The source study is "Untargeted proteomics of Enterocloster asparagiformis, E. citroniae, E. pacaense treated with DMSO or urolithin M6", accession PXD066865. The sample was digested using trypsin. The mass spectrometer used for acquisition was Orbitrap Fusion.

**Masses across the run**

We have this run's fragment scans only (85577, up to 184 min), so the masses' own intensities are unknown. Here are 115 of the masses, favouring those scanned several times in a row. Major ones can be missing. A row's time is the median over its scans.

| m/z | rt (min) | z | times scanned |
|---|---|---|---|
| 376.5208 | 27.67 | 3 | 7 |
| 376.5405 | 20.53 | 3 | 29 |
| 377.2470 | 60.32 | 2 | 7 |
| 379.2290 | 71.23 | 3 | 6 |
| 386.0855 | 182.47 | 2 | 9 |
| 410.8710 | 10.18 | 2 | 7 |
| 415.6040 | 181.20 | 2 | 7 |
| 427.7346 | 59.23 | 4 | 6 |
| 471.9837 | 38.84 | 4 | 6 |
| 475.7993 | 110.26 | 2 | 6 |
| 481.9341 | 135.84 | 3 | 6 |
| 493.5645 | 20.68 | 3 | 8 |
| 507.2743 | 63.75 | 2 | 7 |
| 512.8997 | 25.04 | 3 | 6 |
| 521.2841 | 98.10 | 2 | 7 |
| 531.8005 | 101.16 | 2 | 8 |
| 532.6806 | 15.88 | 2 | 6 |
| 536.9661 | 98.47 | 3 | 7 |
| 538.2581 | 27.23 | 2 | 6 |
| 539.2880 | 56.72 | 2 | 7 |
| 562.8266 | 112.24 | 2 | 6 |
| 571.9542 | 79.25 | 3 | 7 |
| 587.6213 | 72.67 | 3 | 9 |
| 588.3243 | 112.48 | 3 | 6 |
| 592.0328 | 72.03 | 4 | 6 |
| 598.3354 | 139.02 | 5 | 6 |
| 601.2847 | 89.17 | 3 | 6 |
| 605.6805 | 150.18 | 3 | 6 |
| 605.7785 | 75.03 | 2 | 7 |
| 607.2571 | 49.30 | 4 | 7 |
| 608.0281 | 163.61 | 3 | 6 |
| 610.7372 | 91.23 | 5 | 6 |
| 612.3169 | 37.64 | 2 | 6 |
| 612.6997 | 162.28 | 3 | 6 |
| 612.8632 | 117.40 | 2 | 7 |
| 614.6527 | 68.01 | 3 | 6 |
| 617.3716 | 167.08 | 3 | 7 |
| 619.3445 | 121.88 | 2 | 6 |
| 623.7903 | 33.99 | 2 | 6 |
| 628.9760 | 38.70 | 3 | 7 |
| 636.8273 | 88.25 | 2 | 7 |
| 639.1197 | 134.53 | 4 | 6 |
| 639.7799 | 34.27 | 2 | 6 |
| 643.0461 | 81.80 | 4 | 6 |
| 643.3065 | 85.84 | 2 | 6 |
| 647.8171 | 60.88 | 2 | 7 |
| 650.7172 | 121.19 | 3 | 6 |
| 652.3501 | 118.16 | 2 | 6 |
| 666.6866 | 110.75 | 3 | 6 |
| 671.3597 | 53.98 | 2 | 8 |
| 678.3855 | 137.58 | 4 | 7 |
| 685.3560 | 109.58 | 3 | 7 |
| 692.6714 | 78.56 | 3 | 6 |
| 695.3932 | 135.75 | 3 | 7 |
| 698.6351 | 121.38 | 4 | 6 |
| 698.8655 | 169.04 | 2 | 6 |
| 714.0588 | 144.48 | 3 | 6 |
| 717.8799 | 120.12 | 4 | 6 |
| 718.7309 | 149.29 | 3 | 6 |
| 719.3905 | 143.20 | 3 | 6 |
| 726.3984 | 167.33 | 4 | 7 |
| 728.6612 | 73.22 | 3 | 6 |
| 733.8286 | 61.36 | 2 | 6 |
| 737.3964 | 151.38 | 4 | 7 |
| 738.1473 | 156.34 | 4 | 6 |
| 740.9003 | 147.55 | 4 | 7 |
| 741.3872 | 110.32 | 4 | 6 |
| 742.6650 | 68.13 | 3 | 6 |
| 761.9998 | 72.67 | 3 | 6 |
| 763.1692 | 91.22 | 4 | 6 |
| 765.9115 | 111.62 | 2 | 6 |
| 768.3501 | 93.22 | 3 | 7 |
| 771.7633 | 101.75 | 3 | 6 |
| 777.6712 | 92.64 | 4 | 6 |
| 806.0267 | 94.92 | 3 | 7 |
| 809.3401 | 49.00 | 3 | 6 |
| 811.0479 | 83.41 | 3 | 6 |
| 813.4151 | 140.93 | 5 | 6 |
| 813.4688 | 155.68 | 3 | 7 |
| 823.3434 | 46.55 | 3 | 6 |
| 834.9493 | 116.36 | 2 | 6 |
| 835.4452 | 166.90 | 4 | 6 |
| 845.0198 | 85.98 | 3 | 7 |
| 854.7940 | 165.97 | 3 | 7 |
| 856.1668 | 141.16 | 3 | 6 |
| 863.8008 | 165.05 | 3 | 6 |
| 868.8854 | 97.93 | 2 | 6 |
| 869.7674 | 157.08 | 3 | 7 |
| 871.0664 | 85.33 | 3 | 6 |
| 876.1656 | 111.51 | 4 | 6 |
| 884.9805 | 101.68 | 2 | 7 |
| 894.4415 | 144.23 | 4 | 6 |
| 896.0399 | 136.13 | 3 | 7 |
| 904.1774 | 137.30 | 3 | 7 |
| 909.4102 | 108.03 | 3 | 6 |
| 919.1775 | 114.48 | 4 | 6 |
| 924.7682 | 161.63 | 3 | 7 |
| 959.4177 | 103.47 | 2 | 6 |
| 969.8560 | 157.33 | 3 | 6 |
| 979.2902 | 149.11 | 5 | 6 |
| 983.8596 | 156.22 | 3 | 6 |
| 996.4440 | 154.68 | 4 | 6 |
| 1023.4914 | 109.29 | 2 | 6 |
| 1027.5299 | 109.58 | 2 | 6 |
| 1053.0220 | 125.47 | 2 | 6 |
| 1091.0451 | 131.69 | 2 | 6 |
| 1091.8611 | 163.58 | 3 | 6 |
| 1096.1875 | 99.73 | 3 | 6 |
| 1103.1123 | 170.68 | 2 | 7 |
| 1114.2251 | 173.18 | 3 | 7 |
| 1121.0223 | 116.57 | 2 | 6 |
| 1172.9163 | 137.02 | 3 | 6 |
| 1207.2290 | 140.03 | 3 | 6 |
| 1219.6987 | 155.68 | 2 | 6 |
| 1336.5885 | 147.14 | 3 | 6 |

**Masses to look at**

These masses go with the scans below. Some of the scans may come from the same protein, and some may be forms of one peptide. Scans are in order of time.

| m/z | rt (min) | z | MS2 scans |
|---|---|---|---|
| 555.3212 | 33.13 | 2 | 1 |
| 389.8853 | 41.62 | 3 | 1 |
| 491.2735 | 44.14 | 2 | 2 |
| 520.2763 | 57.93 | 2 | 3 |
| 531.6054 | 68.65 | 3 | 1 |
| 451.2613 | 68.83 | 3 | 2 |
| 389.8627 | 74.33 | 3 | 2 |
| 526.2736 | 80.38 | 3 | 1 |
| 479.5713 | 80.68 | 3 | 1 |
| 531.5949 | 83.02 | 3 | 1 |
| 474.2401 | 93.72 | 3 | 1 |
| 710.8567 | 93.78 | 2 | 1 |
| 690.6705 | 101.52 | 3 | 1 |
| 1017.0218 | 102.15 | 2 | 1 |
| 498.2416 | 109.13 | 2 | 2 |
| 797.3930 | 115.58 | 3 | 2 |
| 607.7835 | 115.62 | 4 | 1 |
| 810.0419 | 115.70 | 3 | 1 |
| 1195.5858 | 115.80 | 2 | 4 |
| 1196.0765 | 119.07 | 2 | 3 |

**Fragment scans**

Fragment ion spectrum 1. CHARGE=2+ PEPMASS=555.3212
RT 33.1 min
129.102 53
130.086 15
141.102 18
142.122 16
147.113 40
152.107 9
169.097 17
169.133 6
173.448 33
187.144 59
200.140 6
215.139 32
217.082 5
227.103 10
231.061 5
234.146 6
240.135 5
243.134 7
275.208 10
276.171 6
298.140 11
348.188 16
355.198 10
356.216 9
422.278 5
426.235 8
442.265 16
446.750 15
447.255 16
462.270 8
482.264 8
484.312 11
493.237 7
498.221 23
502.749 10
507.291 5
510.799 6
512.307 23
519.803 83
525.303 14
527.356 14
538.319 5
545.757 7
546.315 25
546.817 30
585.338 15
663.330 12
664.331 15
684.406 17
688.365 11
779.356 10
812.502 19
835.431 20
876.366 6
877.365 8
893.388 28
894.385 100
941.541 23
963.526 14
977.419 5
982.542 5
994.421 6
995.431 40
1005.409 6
Annotated peaks:
129.102,y1-H2O
130.086,y1-NH3
141.102,a2
147.113,y1
169.097,b2
275.208,y2
298.140,b3
355.198,int PEK
422.278,y3
426.235,b4
462.270,y7-H2O 2+
482.264,b8 2+
507.291,b5-H2O
510.799,y8-H2O 2+
519.803,y8 2+
525.303,b5
546.315,p-H2O 2+
546.817,p-H2O 2+ isotope
585.338,y4
684.406,y5
688.365,b6
812.502,y6
835.431,b7
941.541,y7
963.526,b8
Leading candidate: APEKVYFKK
Match probability: 0.99

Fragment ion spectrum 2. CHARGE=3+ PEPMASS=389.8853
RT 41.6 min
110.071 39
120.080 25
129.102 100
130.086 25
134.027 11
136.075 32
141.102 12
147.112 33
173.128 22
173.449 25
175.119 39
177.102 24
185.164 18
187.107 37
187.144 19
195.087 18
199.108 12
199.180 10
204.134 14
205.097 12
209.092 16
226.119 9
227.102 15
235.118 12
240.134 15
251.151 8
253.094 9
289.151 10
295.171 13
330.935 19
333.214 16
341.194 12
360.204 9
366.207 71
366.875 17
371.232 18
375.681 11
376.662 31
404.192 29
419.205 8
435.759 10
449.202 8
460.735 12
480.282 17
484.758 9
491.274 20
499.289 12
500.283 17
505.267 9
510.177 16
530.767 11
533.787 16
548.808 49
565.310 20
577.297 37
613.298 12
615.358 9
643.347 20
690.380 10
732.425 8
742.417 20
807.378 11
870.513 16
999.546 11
Compared with scan 1, this peptide measures about 58.01 Da heavier. The peaks in common include that scan's y1. Shifted by that mass: that scan's y2 to 333.214, y3 to 480.282, y4 to 643.347, y5 to 742.417, y6 to 870.513.
Annotated peaks:
120.080,immonium F
129.102,y1-H2O
130.086,y1-NH3
136.075,immonium Y
141.102,a2
147.112,y1
333.214,y2
366.207,y8 3+
435.759,y6 2+
480.282,y3
491.274,y7-H2O 2+
500.283,y7 2+
548.808,y8 2+
643.347,y4
742.417,y5
870.513,y6
999.546,y7
Leading candidate: APEKVYFK(cm)K
Match probability: 0.75
Could also be: another sequence or form [0.25]

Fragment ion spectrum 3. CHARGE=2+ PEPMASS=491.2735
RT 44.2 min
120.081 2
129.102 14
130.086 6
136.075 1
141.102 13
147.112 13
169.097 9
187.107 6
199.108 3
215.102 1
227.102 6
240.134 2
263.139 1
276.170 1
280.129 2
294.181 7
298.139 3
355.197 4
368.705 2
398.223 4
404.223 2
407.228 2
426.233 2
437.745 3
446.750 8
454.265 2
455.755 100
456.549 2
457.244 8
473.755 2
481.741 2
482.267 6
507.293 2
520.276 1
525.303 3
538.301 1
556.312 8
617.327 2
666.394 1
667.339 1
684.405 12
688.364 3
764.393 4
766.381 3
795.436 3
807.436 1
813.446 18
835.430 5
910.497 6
Against scan 1, this peptide measures about 128.10 Da lighter. Shared peaks include scan 1's b2, b3, b4, b5, b6, b7 and y1. Moved by the same mass: scan 1's y3 to 294.181 (y2 here), y4 to 457.244 (y3 here), y5 to 556.312 (y4 here), y6 to 684.405 (y5 here), y7 to 813.446 (y6 here).
Annotated peaks:
120.081,immonium F
129.102,y1-H2O
130.086,y1-NH3
136.075,immonium Y
141.102,a2
147.112,y1
169.097,b2
199.108,int PE-CO
227.102,int PE
263.139,int VY
276.170,y2-H2O
280.129,b3-H2O
294.181,y2
298.139,b3
355.197,int PEK
398.223,y6-H2O 2+
407.228,y6 2+
426.233,b4
446.750,y7-H2O 2+
454.265,int PEKV
455.755,y7 2+
457.244,y3
482.267,p-H2O 2+
507.293,b5-H2O
520.276,int EKVY
525.303,b5
538.301,y4-H2O
556.312,y4
617.327,int PEKVY
684.405,y5
688.364,b6
764.393,int PEKVYF
795.436,y6-H2O
807.436,a7
813.446,y6
835.430,b7
910.497,y7
Leading candidate: APEKVYFK
Match probability: 0.99

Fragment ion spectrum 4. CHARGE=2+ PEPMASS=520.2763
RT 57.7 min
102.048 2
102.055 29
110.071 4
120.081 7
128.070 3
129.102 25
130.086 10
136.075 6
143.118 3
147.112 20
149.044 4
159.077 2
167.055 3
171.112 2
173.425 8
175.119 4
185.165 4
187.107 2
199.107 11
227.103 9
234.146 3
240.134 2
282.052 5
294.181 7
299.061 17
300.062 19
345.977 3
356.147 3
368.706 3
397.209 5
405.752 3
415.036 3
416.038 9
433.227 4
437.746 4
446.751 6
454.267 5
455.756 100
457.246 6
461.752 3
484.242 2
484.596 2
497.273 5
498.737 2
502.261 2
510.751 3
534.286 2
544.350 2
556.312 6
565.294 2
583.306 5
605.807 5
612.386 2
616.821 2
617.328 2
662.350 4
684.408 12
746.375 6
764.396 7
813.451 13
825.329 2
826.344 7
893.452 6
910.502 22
Annotated peaks: no ion series assigned
Leading candidate: not identified

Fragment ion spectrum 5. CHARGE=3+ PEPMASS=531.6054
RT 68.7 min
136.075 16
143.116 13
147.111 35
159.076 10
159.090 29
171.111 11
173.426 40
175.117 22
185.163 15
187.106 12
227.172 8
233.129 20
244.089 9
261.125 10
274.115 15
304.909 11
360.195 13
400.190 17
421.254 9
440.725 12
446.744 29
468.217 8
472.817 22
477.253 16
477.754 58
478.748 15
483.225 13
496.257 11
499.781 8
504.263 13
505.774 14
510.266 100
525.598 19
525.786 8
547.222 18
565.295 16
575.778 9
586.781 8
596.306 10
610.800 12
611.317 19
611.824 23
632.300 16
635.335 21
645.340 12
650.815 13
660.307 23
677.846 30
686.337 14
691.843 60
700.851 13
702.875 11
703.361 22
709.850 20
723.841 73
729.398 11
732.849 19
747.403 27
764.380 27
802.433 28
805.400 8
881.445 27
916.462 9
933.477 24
Annotated peaks:
147.111,y1
159.090,immonium W
187.106,y3 2+
274.115,b4 2+
400.190,b3
483.225,b4-CH4SO
510.266,p-CH4SO 3+
525.598,p-H2O 3+
547.222,b4
596.306,b5-CH4SO
610.800,b9 2+
650.815,b10-NH3 2+
660.307,b5
709.850,y11-H2O 2+
723.841,b11 2+
729.398,y6-H2O
747.403,y6
916.462,y7-NH3
933.477,y7
Leading candidate: RENM(ox)LWFRAPEK
Match probability: 0.95

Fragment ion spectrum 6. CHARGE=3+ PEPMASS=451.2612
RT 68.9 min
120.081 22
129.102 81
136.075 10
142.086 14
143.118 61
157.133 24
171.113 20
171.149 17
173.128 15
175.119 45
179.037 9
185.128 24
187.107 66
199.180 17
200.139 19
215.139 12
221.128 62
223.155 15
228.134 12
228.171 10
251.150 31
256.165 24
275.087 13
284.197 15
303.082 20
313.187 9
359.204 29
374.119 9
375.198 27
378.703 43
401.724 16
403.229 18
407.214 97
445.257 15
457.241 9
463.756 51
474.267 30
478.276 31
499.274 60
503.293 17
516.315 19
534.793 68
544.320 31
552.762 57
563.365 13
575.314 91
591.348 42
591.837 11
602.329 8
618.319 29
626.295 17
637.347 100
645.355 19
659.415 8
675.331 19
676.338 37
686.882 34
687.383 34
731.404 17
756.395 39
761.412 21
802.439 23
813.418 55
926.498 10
Annotated peaks:
175.119,y1
223.155,a2
251.150,b2
375.198,y3
445.257,p-H2O 3+
457.241,y4-NH3
474.267,y4
478.276,b4
575.314,y5
761.412,y6
Leading candidate: HLLNIK(cm)TVAER
Match probability: 0.75
Could also be: another sequence or form [0.25]

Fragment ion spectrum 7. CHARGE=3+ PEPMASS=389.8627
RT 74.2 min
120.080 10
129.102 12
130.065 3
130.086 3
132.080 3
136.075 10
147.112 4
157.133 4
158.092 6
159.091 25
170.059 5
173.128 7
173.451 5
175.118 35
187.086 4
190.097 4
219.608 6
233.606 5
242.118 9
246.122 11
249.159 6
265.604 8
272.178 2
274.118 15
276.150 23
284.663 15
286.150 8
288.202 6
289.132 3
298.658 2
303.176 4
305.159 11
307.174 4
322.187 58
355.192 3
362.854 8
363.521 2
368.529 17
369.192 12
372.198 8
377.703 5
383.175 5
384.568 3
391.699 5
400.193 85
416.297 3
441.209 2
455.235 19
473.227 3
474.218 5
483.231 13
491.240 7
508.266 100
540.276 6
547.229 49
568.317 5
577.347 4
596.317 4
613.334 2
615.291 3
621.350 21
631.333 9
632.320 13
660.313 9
Compared with scan 5, this peptide measures about 425.23 Da lighter. Shared peaks include scan 5's b3, b4, b4 2+ and b5.
Annotated peaks:
120.080,immonium F
158.092,y1-NH3
159.091,immonium W
175.118,y1
246.122,y3-NH3 2+
265.604,b4-NH3 2+
274.118,b4 2+
286.150,b2
305.159,y2-NH3
322.187,y2
368.529,p-CH4SO 3+
372.198,a3
400.193,b3
483.231,b4-CH4SO
491.240,y3-NH3
508.266,y3
547.229,b4
596.317,b5-CH4SO
621.350,y4
632.320,a5
660.313,b5
Leading candidate: RENM(ox)LWFR
Match probability: 0.99

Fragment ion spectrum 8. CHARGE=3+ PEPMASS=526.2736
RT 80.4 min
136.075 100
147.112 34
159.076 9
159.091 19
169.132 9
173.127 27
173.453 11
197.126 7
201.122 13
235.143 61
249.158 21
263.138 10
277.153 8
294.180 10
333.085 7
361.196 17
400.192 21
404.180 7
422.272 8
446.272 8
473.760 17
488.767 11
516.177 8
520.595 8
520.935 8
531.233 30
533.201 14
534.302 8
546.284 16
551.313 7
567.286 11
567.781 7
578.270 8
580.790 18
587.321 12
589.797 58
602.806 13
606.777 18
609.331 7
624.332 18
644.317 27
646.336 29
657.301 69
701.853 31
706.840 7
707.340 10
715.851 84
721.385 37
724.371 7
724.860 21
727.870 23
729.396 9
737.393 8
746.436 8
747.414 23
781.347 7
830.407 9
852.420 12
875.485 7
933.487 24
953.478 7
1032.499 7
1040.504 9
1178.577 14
Against scan 5, this peptide measures about 16.00 Da lighter. Recurring here: that scan's b3, y1, y6 and y7. Shifted by that mass, divided by the ion's charge: scan 5's b4 to 531.233, b5 to 644.317, b9 2+ to 602.806, b11 2+ to 715.851.
Annotated peaks:
147.112,y1
159.091,immonium W
400.192,b3
520.595,p-NH3 3+
531.233,b4
567.286,b8 2+
602.806,b9 2+
644.317,b5
646.336,y10 2+
701.853,y11-H2O 2+
706.840,b11-H2O 2+
707.340,b11-NH3 2+
715.851,b11 2+
729.396,y6-H2O
747.414,y6
933.487,y7
Leading candidate: RENMLWFRAPEK
Match probability: 0.99

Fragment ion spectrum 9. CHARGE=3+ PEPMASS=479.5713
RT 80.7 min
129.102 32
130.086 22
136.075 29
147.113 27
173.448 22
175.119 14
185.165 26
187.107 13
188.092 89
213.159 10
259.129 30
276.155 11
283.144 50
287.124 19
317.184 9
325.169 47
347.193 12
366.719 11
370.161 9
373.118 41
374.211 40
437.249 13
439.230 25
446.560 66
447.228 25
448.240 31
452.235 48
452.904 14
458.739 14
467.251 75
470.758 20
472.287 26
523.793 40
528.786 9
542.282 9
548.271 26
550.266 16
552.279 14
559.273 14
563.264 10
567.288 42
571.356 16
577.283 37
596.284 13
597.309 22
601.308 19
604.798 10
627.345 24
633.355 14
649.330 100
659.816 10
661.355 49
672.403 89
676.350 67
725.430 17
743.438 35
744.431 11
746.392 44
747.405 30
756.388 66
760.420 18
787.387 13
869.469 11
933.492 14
Relative to scan 5, this peptide measures about 156.10 Da lighter. Shared peaks include that scan's y1, y3 2+ and y7.
Annotated peaks:
129.102,y1-H2O
130.086,y1-NH3
147.113,y1
187.107,y3 2+
259.129,y2-NH3
276.155,y2
373.118,b3-H2O
374.211,y6 2+
458.739,y7-NH3 2+
467.251,y7 2+
523.793,y8 2+
597.309,y9 2+
933.492,y7
Leading candidate: ENM(ox)LWFRAPEK
Match probability: 0.99

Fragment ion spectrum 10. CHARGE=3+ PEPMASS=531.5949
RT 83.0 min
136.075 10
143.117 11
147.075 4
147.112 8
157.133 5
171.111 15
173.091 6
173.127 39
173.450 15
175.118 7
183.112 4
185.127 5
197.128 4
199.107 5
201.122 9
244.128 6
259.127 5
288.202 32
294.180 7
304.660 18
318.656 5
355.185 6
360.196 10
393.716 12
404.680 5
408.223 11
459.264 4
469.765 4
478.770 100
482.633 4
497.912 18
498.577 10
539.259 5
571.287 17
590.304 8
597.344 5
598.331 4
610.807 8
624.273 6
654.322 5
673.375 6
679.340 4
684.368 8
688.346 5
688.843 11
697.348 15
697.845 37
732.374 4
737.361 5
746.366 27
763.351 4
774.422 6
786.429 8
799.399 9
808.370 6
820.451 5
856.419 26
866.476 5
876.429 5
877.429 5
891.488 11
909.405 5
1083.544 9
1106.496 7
Annotated peaks:
136.075,immonium Y
147.112,y1
171.111,a2
199.107,b2
294.180,y2
408.223,y3
497.912,y14 3+
571.287,y4
610.807,y11 2+
624.273,b7
654.322,y12 2+
684.368,y5
697.845,y13 2+
737.361,b8
746.366,y14 2+
799.399,y6
856.419,y7
909.405,b10
1083.544,y10
Leading candidate: TPSSHGGIGDLYNFK
Match probability: 0.99

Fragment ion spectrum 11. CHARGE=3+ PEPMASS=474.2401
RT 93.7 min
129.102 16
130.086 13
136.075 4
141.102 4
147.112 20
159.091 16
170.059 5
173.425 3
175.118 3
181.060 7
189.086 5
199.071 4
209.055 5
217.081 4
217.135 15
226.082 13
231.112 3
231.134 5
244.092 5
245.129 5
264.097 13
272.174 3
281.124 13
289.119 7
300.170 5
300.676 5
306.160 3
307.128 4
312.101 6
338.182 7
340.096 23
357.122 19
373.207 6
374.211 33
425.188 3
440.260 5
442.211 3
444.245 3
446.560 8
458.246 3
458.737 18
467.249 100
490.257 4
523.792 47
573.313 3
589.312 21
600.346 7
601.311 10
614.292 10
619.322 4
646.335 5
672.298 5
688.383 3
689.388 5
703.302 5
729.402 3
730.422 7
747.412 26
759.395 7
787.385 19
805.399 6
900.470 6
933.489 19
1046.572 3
Against scan 9, this peptide measures about 15.99 Da lighter. The peaks in common include scan 9's y1, y6 2+, y7, y7 2+ and y8 2+. Moved by the same mass, divided by the ion's charge: that scan's y9 2+ to 589.312.
Annotated peaks:
129.102,y1-H2O
130.086,y1-NH3
147.112,y1
159.091,immonium W
217.135,int ML-CO
226.082,b2-H2O
244.092,b2
245.129,int ML
272.174,int LW-CO
300.170,int LW
300.676,y5 2+
357.122,b3-H2O
373.207,y3
374.211,y6 2+
444.245,y4
458.246,y7-H2O 2+
458.737,y7-NH3 2+
467.249,y7 2+
490.257,int WFR
523.792,y8 2+
589.312,y9 2+
600.346,y5
646.335,y10 2+
729.402,y6-H2O
747.412,y6
933.489,y7
1046.572,y8
Leading candidate: ENMLWFRAPEK
Match probability: 0.99

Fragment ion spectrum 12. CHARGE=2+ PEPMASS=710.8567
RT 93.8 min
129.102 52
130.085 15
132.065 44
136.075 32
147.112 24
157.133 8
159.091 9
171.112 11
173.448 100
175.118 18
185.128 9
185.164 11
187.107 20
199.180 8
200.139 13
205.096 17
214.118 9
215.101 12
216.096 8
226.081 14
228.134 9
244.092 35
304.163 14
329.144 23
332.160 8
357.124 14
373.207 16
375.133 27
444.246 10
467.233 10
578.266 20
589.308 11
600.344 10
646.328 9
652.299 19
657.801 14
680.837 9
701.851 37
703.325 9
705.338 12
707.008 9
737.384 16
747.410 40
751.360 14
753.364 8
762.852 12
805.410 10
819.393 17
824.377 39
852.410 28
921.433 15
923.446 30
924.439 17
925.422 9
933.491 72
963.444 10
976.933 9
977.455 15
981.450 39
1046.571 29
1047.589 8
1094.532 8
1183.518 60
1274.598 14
The same neutral mass as scan 11, in a different charge state and at about the same time. Recurring here: scan 11's y3, y4, y5, y6, y7, y8, y9 2+ and y10 2+.
Annotated peaks:
129.102,y1-H2O
130.085,y1-NH3
147.112,y1
159.091,immonium W
216.096,a2
226.081,b2-H2O
244.092,b2
357.124,b3-H2O
373.207,y3
375.133,b3
444.246,y4
589.308,y9 2+
600.344,y5
646.328,y10 2+
701.851,p-H2O 2+
747.410,y6
933.491,y7
977.455,b7
1046.571,y8
1274.598,b10
Leading candidate: ENMLWFRAPEK
Match probability: 0.99

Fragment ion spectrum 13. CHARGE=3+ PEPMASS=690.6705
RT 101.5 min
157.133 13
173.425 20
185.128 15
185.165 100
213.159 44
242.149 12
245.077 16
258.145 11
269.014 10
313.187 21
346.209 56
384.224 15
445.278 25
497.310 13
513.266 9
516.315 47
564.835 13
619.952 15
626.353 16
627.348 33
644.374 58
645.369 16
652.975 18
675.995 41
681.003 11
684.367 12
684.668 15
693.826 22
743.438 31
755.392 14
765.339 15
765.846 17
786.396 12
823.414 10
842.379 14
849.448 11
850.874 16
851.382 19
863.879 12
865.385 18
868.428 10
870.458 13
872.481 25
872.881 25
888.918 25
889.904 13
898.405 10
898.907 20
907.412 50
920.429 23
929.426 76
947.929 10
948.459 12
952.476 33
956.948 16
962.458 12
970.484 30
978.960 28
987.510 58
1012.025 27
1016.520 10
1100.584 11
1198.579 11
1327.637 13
Annotated peaks:
185.165,a2
213.159,b2
619.952,y17 3+
652.975,y18 3+
684.367,y5
684.668,p-H2O 3+
693.826,b14 2+
765.339,y14 2+
765.846,y14 2+ isotope
863.879,y16-H2O 2+
872.881,y16 2+
888.918,b17 2+
920.429,y17-H2O 2+
929.426,y17 2+
962.458,b18 2+
978.960,y18 2+
Leading candidate: IVINTPSSHGGIGDLYNFK with a calcium ion in place of two protons (+37.947 Da) (unlocalised)
Match probability: 0.40
Could also be: another sequence or form [0.60]

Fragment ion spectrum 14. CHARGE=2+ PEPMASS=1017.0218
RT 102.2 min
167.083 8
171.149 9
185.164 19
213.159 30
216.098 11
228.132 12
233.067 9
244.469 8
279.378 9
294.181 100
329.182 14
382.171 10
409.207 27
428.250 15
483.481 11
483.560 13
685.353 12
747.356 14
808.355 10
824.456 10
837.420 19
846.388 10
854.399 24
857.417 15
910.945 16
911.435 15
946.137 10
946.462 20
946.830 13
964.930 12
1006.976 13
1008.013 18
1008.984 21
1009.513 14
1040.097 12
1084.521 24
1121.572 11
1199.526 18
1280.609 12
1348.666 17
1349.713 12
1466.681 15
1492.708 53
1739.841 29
Annotated peaks:
185.164,a2
213.159,b2
216.098,int NT
228.132,int IN
294.181,y2
329.182,int INT
409.207,y3
428.250,int VINT
685.353,y5
854.399,y16 2+
857.417,y7
910.945,y17 2+
1008.013,p-H2O 2+
1009.513,y9-H2O
1084.521,y10
1348.666,b14
1492.708,y14
1739.841,b17
Leading candidate: IVINTPSSHGGIGDLYN(deam)FK
Match probability: 0.90

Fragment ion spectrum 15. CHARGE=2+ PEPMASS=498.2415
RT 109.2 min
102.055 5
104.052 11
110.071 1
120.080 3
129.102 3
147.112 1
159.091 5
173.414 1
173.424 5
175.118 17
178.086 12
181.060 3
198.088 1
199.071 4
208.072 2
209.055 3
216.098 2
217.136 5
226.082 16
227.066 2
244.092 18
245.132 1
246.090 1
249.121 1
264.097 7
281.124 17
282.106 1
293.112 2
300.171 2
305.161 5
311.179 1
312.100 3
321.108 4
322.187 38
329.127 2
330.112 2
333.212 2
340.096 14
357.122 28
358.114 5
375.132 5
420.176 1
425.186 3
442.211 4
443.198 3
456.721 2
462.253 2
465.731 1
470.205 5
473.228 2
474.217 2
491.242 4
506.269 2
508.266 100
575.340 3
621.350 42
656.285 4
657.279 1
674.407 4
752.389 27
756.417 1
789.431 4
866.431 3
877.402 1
Relative to scan 11, this peptide measures about 425.23 Da lighter. The peaks in common include that scan's b2. Moved by the same mass, divided by the ion's charge: scan 11's y5 to 175.118 (y1 here), y6 to 322.187 (y2 here), y7 to 508.266 (y3 here), y8 to 621.350 (y4 here), y8 2+ to 311.179 (y4 2+ here).
Annotated peaks:
102.055,a1
104.052,immonium M
120.080,immonium F
159.091,immonium W
175.118,y1
216.098,a2
217.136,int ML-CO
226.082,b2-H2O
227.066,b2-NH3
244.092,b2
245.132,int ML
246.090,int NM
300.171,int LW
305.161,y2-NH3
311.179,y4 2+
322.187,y2
357.122,b3-H2O
375.132,b3
470.205,b4-H2O
491.242,y3-NH3
508.266,y3
621.350,y4
656.285,b5-H2O
752.389,y5
866.431,y6
Leading candidate: ENMLWFR
Match probability: 0.99

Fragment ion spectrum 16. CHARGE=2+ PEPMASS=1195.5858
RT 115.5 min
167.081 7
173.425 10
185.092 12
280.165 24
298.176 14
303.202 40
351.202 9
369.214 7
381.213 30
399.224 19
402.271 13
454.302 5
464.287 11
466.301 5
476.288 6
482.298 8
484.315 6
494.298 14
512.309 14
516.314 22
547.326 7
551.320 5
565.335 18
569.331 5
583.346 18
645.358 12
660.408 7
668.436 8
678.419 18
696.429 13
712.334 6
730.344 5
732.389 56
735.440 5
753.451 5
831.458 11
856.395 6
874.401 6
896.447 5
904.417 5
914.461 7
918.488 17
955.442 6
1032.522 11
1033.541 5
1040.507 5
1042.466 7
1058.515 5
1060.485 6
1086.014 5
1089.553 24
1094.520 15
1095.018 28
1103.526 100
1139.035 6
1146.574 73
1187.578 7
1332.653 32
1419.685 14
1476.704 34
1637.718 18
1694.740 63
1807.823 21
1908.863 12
Annotated peaks:
167.081,int PS-H2O
185.092,int PS
280.165,int PSL-H2O
298.176,int PSL
303.202,y3
351.202,b4-H2O
369.214,b4
399.224,int PSLT
402.271,y4
454.302,a5
464.287,b5-H2O
482.298,b5
512.309,int PSLTL
516.314,y5
565.335,b6-H2O
569.331,int PSLTLG
583.346,b6
645.358,y6
668.436,a7
678.419,b7-H2O
696.429,b7
730.344,y15-NH3 2+
732.389,y7
735.440,b8-H2O
753.451,b8
831.458,y8
896.447,b9-H2O
904.417,y18 2+
914.461,b9
918.488,y9
1032.522,y10
1040.507,b11-H2O
1058.515,b11
1089.553,y11
1094.520,y22-H2O 2+
1095.018,y22-NH3 2+
1103.526,y22 2+
1139.035,y23 2+
1146.574,y12
1332.653,y13
1419.685,y14
1476.704,y15
1637.718,y16
1694.740,y17
1807.823,y18
1908.863,y19
Leading candidate: LAPSLTLGC[+58.0055]GSWGGNSVSENVGVK
Match probability: 0.90

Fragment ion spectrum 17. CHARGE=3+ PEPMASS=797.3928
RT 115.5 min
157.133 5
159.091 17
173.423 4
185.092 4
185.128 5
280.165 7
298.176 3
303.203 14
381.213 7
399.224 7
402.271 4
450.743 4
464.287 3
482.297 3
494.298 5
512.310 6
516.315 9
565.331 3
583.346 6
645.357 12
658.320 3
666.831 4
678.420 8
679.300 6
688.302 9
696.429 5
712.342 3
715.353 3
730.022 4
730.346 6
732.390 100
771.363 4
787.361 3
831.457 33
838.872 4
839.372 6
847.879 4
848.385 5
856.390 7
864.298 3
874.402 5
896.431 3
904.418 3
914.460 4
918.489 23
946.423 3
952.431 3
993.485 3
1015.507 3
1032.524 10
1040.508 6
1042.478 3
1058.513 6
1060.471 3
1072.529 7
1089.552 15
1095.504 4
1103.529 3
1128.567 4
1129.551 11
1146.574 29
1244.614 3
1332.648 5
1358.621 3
The same neutral mass as scan 16, in a different charge state and at about the same time. The peaks in common include that scan's y8, y9, y10, y11, y12, y13, y18 2+ and y22 2+.
Annotated peaks:
157.133,a2
159.091,immonium W
185.092,int PS
185.128,b2
280.165,int PSL-H2O
298.176,int PSL
303.203,y3
399.224,int PSLT
402.271,y4
450.743,y9-H2O 2+
464.287,b5-H2O
482.297,b5
512.310,int PSLTL
516.315,y5
565.331,b6-H2O
583.346,b6
645.357,y6
658.320,y13-NH3 2+
666.831,y13 2+
678.420,b7-H2O
696.429,b7
730.346,y15-NH3 2+
732.390,y7
831.457,y8
838.872,y17-H2O 2+
839.372,y17-H2O 2+ isotope
847.879,y17 2+
848.385,y17 2+ isotope
904.418,y18 2+
914.460,b9
918.489,y9
946.423,y19-NH3 2+
1015.507,y10-NH3
1032.524,y10
1040.508,b11-H2O
1058.513,b11
1072.529,y11-NH3
1089.552,y11
1103.529,y22 2+
1128.567,y12-H2O
1129.551,y12-NH3
1146.574,y12
1332.648,y13
Leading candidate: LAPSLTLGC[+58.0055]GSWGGNSVSENVGVK
Match probability: 0.90

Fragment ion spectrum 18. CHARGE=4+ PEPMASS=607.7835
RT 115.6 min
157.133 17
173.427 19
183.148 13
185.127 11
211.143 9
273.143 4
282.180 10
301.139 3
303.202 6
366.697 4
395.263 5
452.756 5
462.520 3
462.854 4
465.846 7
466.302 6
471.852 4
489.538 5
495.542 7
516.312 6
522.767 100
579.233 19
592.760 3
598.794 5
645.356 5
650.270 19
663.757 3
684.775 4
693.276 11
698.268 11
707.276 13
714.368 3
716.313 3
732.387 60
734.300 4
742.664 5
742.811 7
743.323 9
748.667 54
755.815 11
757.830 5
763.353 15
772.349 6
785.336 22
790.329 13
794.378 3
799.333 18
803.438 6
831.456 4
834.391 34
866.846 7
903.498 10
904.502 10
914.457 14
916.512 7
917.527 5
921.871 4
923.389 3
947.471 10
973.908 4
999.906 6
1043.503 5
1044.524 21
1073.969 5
Annotated peaks: no ion series assigned
Leading candidate: no peptide assigned

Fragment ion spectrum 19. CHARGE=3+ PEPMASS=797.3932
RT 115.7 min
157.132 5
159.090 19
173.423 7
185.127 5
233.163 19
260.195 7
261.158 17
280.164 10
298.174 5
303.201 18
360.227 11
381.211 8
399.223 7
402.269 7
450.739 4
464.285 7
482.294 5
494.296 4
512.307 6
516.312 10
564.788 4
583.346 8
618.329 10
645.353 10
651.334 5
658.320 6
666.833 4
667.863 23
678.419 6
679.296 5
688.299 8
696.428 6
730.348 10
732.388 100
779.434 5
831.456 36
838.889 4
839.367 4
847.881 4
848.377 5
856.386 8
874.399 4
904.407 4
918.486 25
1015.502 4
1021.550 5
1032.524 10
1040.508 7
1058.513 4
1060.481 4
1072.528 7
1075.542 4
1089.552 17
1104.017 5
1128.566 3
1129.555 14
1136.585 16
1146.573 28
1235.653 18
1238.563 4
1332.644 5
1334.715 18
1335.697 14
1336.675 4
Same neutral mass as scan 16, at another charge and at about the same time. Shared peaks include scan 16's y7, y8, y9, y10, y11, y12, y13 and y18 2+.
Annotated peaks:
157.132,a2
159.090,immonium W
185.127,b2
280.164,int PSL-H2O
298.174,int PSL
303.201,y3
399.223,int PSLT
402.269,y4
450.739,y9-H2O 2+
464.285,b5-H2O
482.294,b5
512.307,int PSLTL
516.312,y5
564.788,y12-H2O 2+
583.346,b6
645.353,y6
658.320,y13-NH3 2+
666.833,y13 2+
678.419,b7-H2O
696.428,b7
730.348,y15-NH3 2+
732.388,y7
831.456,y8
839.367,y17-NH3 2+
847.881,y17 2+
848.377,y17 2+ isotope
904.407,y18 2+
918.486,y9
1015.502,y10-NH3
1032.524,y10
1040.508,b11-H2O
1058.513,b11
1072.528,y11-NH3
1089.552,y11
1128.566,y12-H2O
1129.555,y12-NH3
1146.573,y12
1332.644,y13
Leading candidate: LAPSLTLGC[+58.0055]GSWGGNSVSENVGVK
Match probability: 0.90
Probably co-isolated: FIVVDELKFDEIK, charge 2, m/z 797.94; its peaks: y2 260.195, b2 261.158, b3 360.227, y5 651.334, y8 1021.550, y9 1136.585, y10 1235.653, y11 1334.715

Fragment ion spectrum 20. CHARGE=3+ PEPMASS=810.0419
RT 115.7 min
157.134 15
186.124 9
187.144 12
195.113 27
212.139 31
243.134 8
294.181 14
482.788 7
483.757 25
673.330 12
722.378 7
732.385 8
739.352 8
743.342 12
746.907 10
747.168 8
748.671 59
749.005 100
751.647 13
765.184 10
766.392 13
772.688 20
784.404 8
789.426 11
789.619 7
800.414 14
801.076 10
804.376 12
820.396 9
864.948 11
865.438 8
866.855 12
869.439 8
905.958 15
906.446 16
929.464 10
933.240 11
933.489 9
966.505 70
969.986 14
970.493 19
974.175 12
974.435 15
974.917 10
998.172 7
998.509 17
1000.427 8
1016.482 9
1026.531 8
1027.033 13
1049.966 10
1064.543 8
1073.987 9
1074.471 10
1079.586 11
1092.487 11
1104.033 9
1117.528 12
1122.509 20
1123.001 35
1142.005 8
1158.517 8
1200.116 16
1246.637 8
Annotated peaks:
157.134,a2
748.671,y22 3+
749.005,y22 3+ isotope
804.376,p-NH3 3+
866.855,y17 2+
1073.987,y21 2+
1122.509,y22 2+
Leading candidate: LAPSLTLGC(cm)GSWGGNSVSENVGVK with a calcium ion in place of two protons (+37.947 Da) (unlocalised)
Match probability: 0.35
Could also be: another sequence or form [0.65]

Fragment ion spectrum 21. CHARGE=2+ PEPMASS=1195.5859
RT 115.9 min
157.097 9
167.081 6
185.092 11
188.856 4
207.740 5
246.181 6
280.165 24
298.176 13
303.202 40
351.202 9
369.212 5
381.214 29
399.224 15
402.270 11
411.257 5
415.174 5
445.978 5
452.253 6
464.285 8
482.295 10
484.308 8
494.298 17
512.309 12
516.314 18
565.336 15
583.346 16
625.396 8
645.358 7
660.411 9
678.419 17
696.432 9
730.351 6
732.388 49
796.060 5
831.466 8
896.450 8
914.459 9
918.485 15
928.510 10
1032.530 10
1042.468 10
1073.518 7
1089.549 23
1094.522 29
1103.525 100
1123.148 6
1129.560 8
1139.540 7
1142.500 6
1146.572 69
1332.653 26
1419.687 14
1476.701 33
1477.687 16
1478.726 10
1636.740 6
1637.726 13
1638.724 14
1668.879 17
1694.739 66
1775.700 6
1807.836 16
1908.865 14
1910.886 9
The same precursor as scan 16 and at about the same time. Recurring here: scan 16's y13, y14, y15, y16, y17, y18, y19 and y22 2+.
Annotated peaks:
157.097,int VG
167.081,int PS-H2O
185.092,int PS
246.181,y2
280.165,int PSL-H2O
298.176,int PSL
303.202,y3
351.202,b4-H2O
369.212,b4
399.224,int PSLT
402.270,y4
415.174,int WGGN
464.285,b5-H2O
482.295,b5
512.309,int PSLTL
516.314,y5
565.336,b6-H2O
583.346,b6
645.358,y6
678.419,b7-H2O
696.432,b7
730.351,y15-NH3 2+
732.388,y7
831.466,y8
896.450,b9-H2O
914.459,b9
918.485,y9
1032.530,y10
1089.549,y11
1094.522,y22-H2O 2+
1103.525,y22 2+
1129.560,y12-NH3
1146.572,y12
1332.653,y13
1419.687,y14
1476.701,y15
1637.726,y16
1638.724,y16 isotope
1694.739,y17
1807.836,y18
1908.865,y19
Leading candidate: LAPSLTLGC[+58.0055]GSWGGNSVSENVGVK
Match probability: 0.90

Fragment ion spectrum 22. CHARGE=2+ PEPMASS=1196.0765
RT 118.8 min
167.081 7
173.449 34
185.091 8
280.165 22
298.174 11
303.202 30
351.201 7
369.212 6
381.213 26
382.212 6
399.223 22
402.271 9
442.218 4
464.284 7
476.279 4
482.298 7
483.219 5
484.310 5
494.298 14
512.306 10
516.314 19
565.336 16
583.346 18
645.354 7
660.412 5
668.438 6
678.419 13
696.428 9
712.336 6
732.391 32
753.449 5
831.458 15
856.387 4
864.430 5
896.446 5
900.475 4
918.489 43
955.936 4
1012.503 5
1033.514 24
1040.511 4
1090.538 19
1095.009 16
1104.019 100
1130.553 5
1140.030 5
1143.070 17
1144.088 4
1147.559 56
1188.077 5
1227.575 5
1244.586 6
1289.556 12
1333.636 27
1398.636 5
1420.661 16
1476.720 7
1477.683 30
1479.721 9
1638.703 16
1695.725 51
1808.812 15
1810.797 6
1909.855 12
Compared with scan 19, the neutral mass is about 0.98 Da heavier. Shared peaks include that scan's b7, y3, y4, y5, y6, y7, y8 and y9. Shifted by that mass: scan 19's y10 to 1033.514, y11 to 1090.538, y12 to 1147.559, y13 to 1333.636.
Annotated peaks:
167.081,int PS-H2O
185.091,int PS
280.165,int PSL-H2O
298.174,int PSL
303.202,y3
351.201,b4-H2O
369.212,b4
399.223,int PSLT
402.271,y4
464.284,b5-H2O
482.298,b5
512.306,int PSLTL
516.314,y5
565.336,b6-H2O
583.346,b6
645.354,y6
668.438,a7
678.419,b7-H2O
696.428,b7
732.391,y7
753.449,b8
831.458,y8
896.446,b9-H2O
900.475,y9-H2O
918.489,y9
1033.514,y10
1040.511,b11-H2O
1090.538,y11
1095.009,y22-H2O 2+
1104.019,y22 2+
1147.559,y12
1244.586,b12
1333.636,y13
1420.661,y14
1477.683,y15
1638.703,y16
1695.725,y17
1808.812,y18
1909.855,y19
Leading candidate: LAPSLTLGC[+58.0055]GSWGGN[+0.9840]SVSENVGVK
Match probability: 0.90

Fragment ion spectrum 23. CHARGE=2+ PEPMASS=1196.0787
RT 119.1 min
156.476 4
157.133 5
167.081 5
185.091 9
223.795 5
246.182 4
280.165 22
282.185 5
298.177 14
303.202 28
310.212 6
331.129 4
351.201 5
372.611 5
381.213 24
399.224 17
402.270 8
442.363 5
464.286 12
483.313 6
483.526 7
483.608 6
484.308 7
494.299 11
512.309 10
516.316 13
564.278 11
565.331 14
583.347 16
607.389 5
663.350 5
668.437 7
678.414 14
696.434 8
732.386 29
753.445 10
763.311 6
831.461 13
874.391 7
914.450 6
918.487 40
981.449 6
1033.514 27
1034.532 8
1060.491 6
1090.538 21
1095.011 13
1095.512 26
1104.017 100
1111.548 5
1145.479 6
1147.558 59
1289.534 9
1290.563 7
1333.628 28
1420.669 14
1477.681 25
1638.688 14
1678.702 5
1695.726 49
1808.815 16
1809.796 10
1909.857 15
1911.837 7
Same precursor as scan 22 and at about the same time. Shared peaks include scan 22's y13, y14, y15, y16, y17, y18, y19 and y22 2+.
Annotated peaks:
157.133,a2
167.081,int PS-H2O
185.091,int PS
246.182,y2
280.165,int PSL-H2O
282.185,b3
298.177,int PSL
303.202,y3
351.201,b4-H2O
399.224,int PSLT
402.270,y4
464.286,b5-H2O
512.309,int PSLTL
516.316,y5
565.331,b6-H2O
583.347,b6
668.437,a7
678.414,b7-H2O
696.434,b7
732.386,y7
753.445,b8
831.461,y8
918.487,y9
1033.514,y10
1090.538,y11
1095.011,y22-H2O 2+
1095.512,y22-NH3 2+
1104.017,y22 2+
1147.558,y12
1333.628,y13
1420.669,y14
1477.681,y15
1638.688,y16
1678.702,y17-NH3
1695.726,y17
1808.815,y18
1909.857,y19
Leading candidate: LAPSLTLGC[+58.0055]GSWGGN[+0.9840]SVSENVGVK
Match probability: 0.90

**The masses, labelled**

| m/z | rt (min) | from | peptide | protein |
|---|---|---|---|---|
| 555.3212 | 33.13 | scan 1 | APEKVYFKK | adhE |
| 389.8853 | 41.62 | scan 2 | APEKVYFK(cm)K (uncertain) | adhE, if the peptide is right |
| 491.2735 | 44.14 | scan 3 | APEKVYFK | adhE |
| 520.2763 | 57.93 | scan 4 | not assigned | - |
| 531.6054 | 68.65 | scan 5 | RENM(ox)LWFRAPEK | adhE |
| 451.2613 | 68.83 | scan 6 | HLLNIK(cm)TVAER (uncertain) | adhE, if the peptide is right |
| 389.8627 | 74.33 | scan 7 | RENM(ox)LWFR | adhE |
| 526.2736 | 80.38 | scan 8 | RENMLWFRAPEK | adhE |
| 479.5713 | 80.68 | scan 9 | ENM(ox)LWFRAPEK | adhE |
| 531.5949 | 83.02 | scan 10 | TPSSHGGIGDLYNFK | adhE |
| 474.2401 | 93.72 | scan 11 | ENMLWFRAPEK | adhE |
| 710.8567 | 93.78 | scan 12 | ENMLWFRAPEK | adhE |
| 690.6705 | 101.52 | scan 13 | IVINTPSSHGGIGDLYNFK and a calcium ion in place of two protons (+37.947 Da), position not fixed by the fragments (only a guess) | adhE, if the peptide is right |
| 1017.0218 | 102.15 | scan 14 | IVINTPSSHGGIGDLYN(deam)FK | adhE |
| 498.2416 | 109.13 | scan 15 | ENMLWFR | adhE |
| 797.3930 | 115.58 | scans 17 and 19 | LAPSLTLGC[+58.0055]GSWGGNSVSENVGVK | adhE |
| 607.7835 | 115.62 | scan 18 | not assigned | - |
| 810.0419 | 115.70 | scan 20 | LAPSLTLGC(cm)GSWGGNSVSENVGVK + a calcium ion in place of two protons (+37.947 Da) (site open) (only a guess) | adhE, if the peptide is right |
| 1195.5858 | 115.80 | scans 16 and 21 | LAPSLTLGC[+58.0055]GSWGGNSVSENVGVK | adhE |
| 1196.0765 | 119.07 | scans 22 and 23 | LAPSLTLGC[+58.0055]GSWGGN[+0.9840]SVSENVGVK | adhE |

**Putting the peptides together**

- Scans 1, 3, 5, 7, 8, 9, 10, 11, 12, 14, 15, 16, 17, 19, 21, 22 and 23: 9 peptides of Aldehyde-alcohol dehydrogenase (adhE, A0ABV1D561, Enterocloster hominis). These scans cover residues 401-443 and 455-471 of its 870 residues. Scans 2, 6, 13 and 20 may belong here too.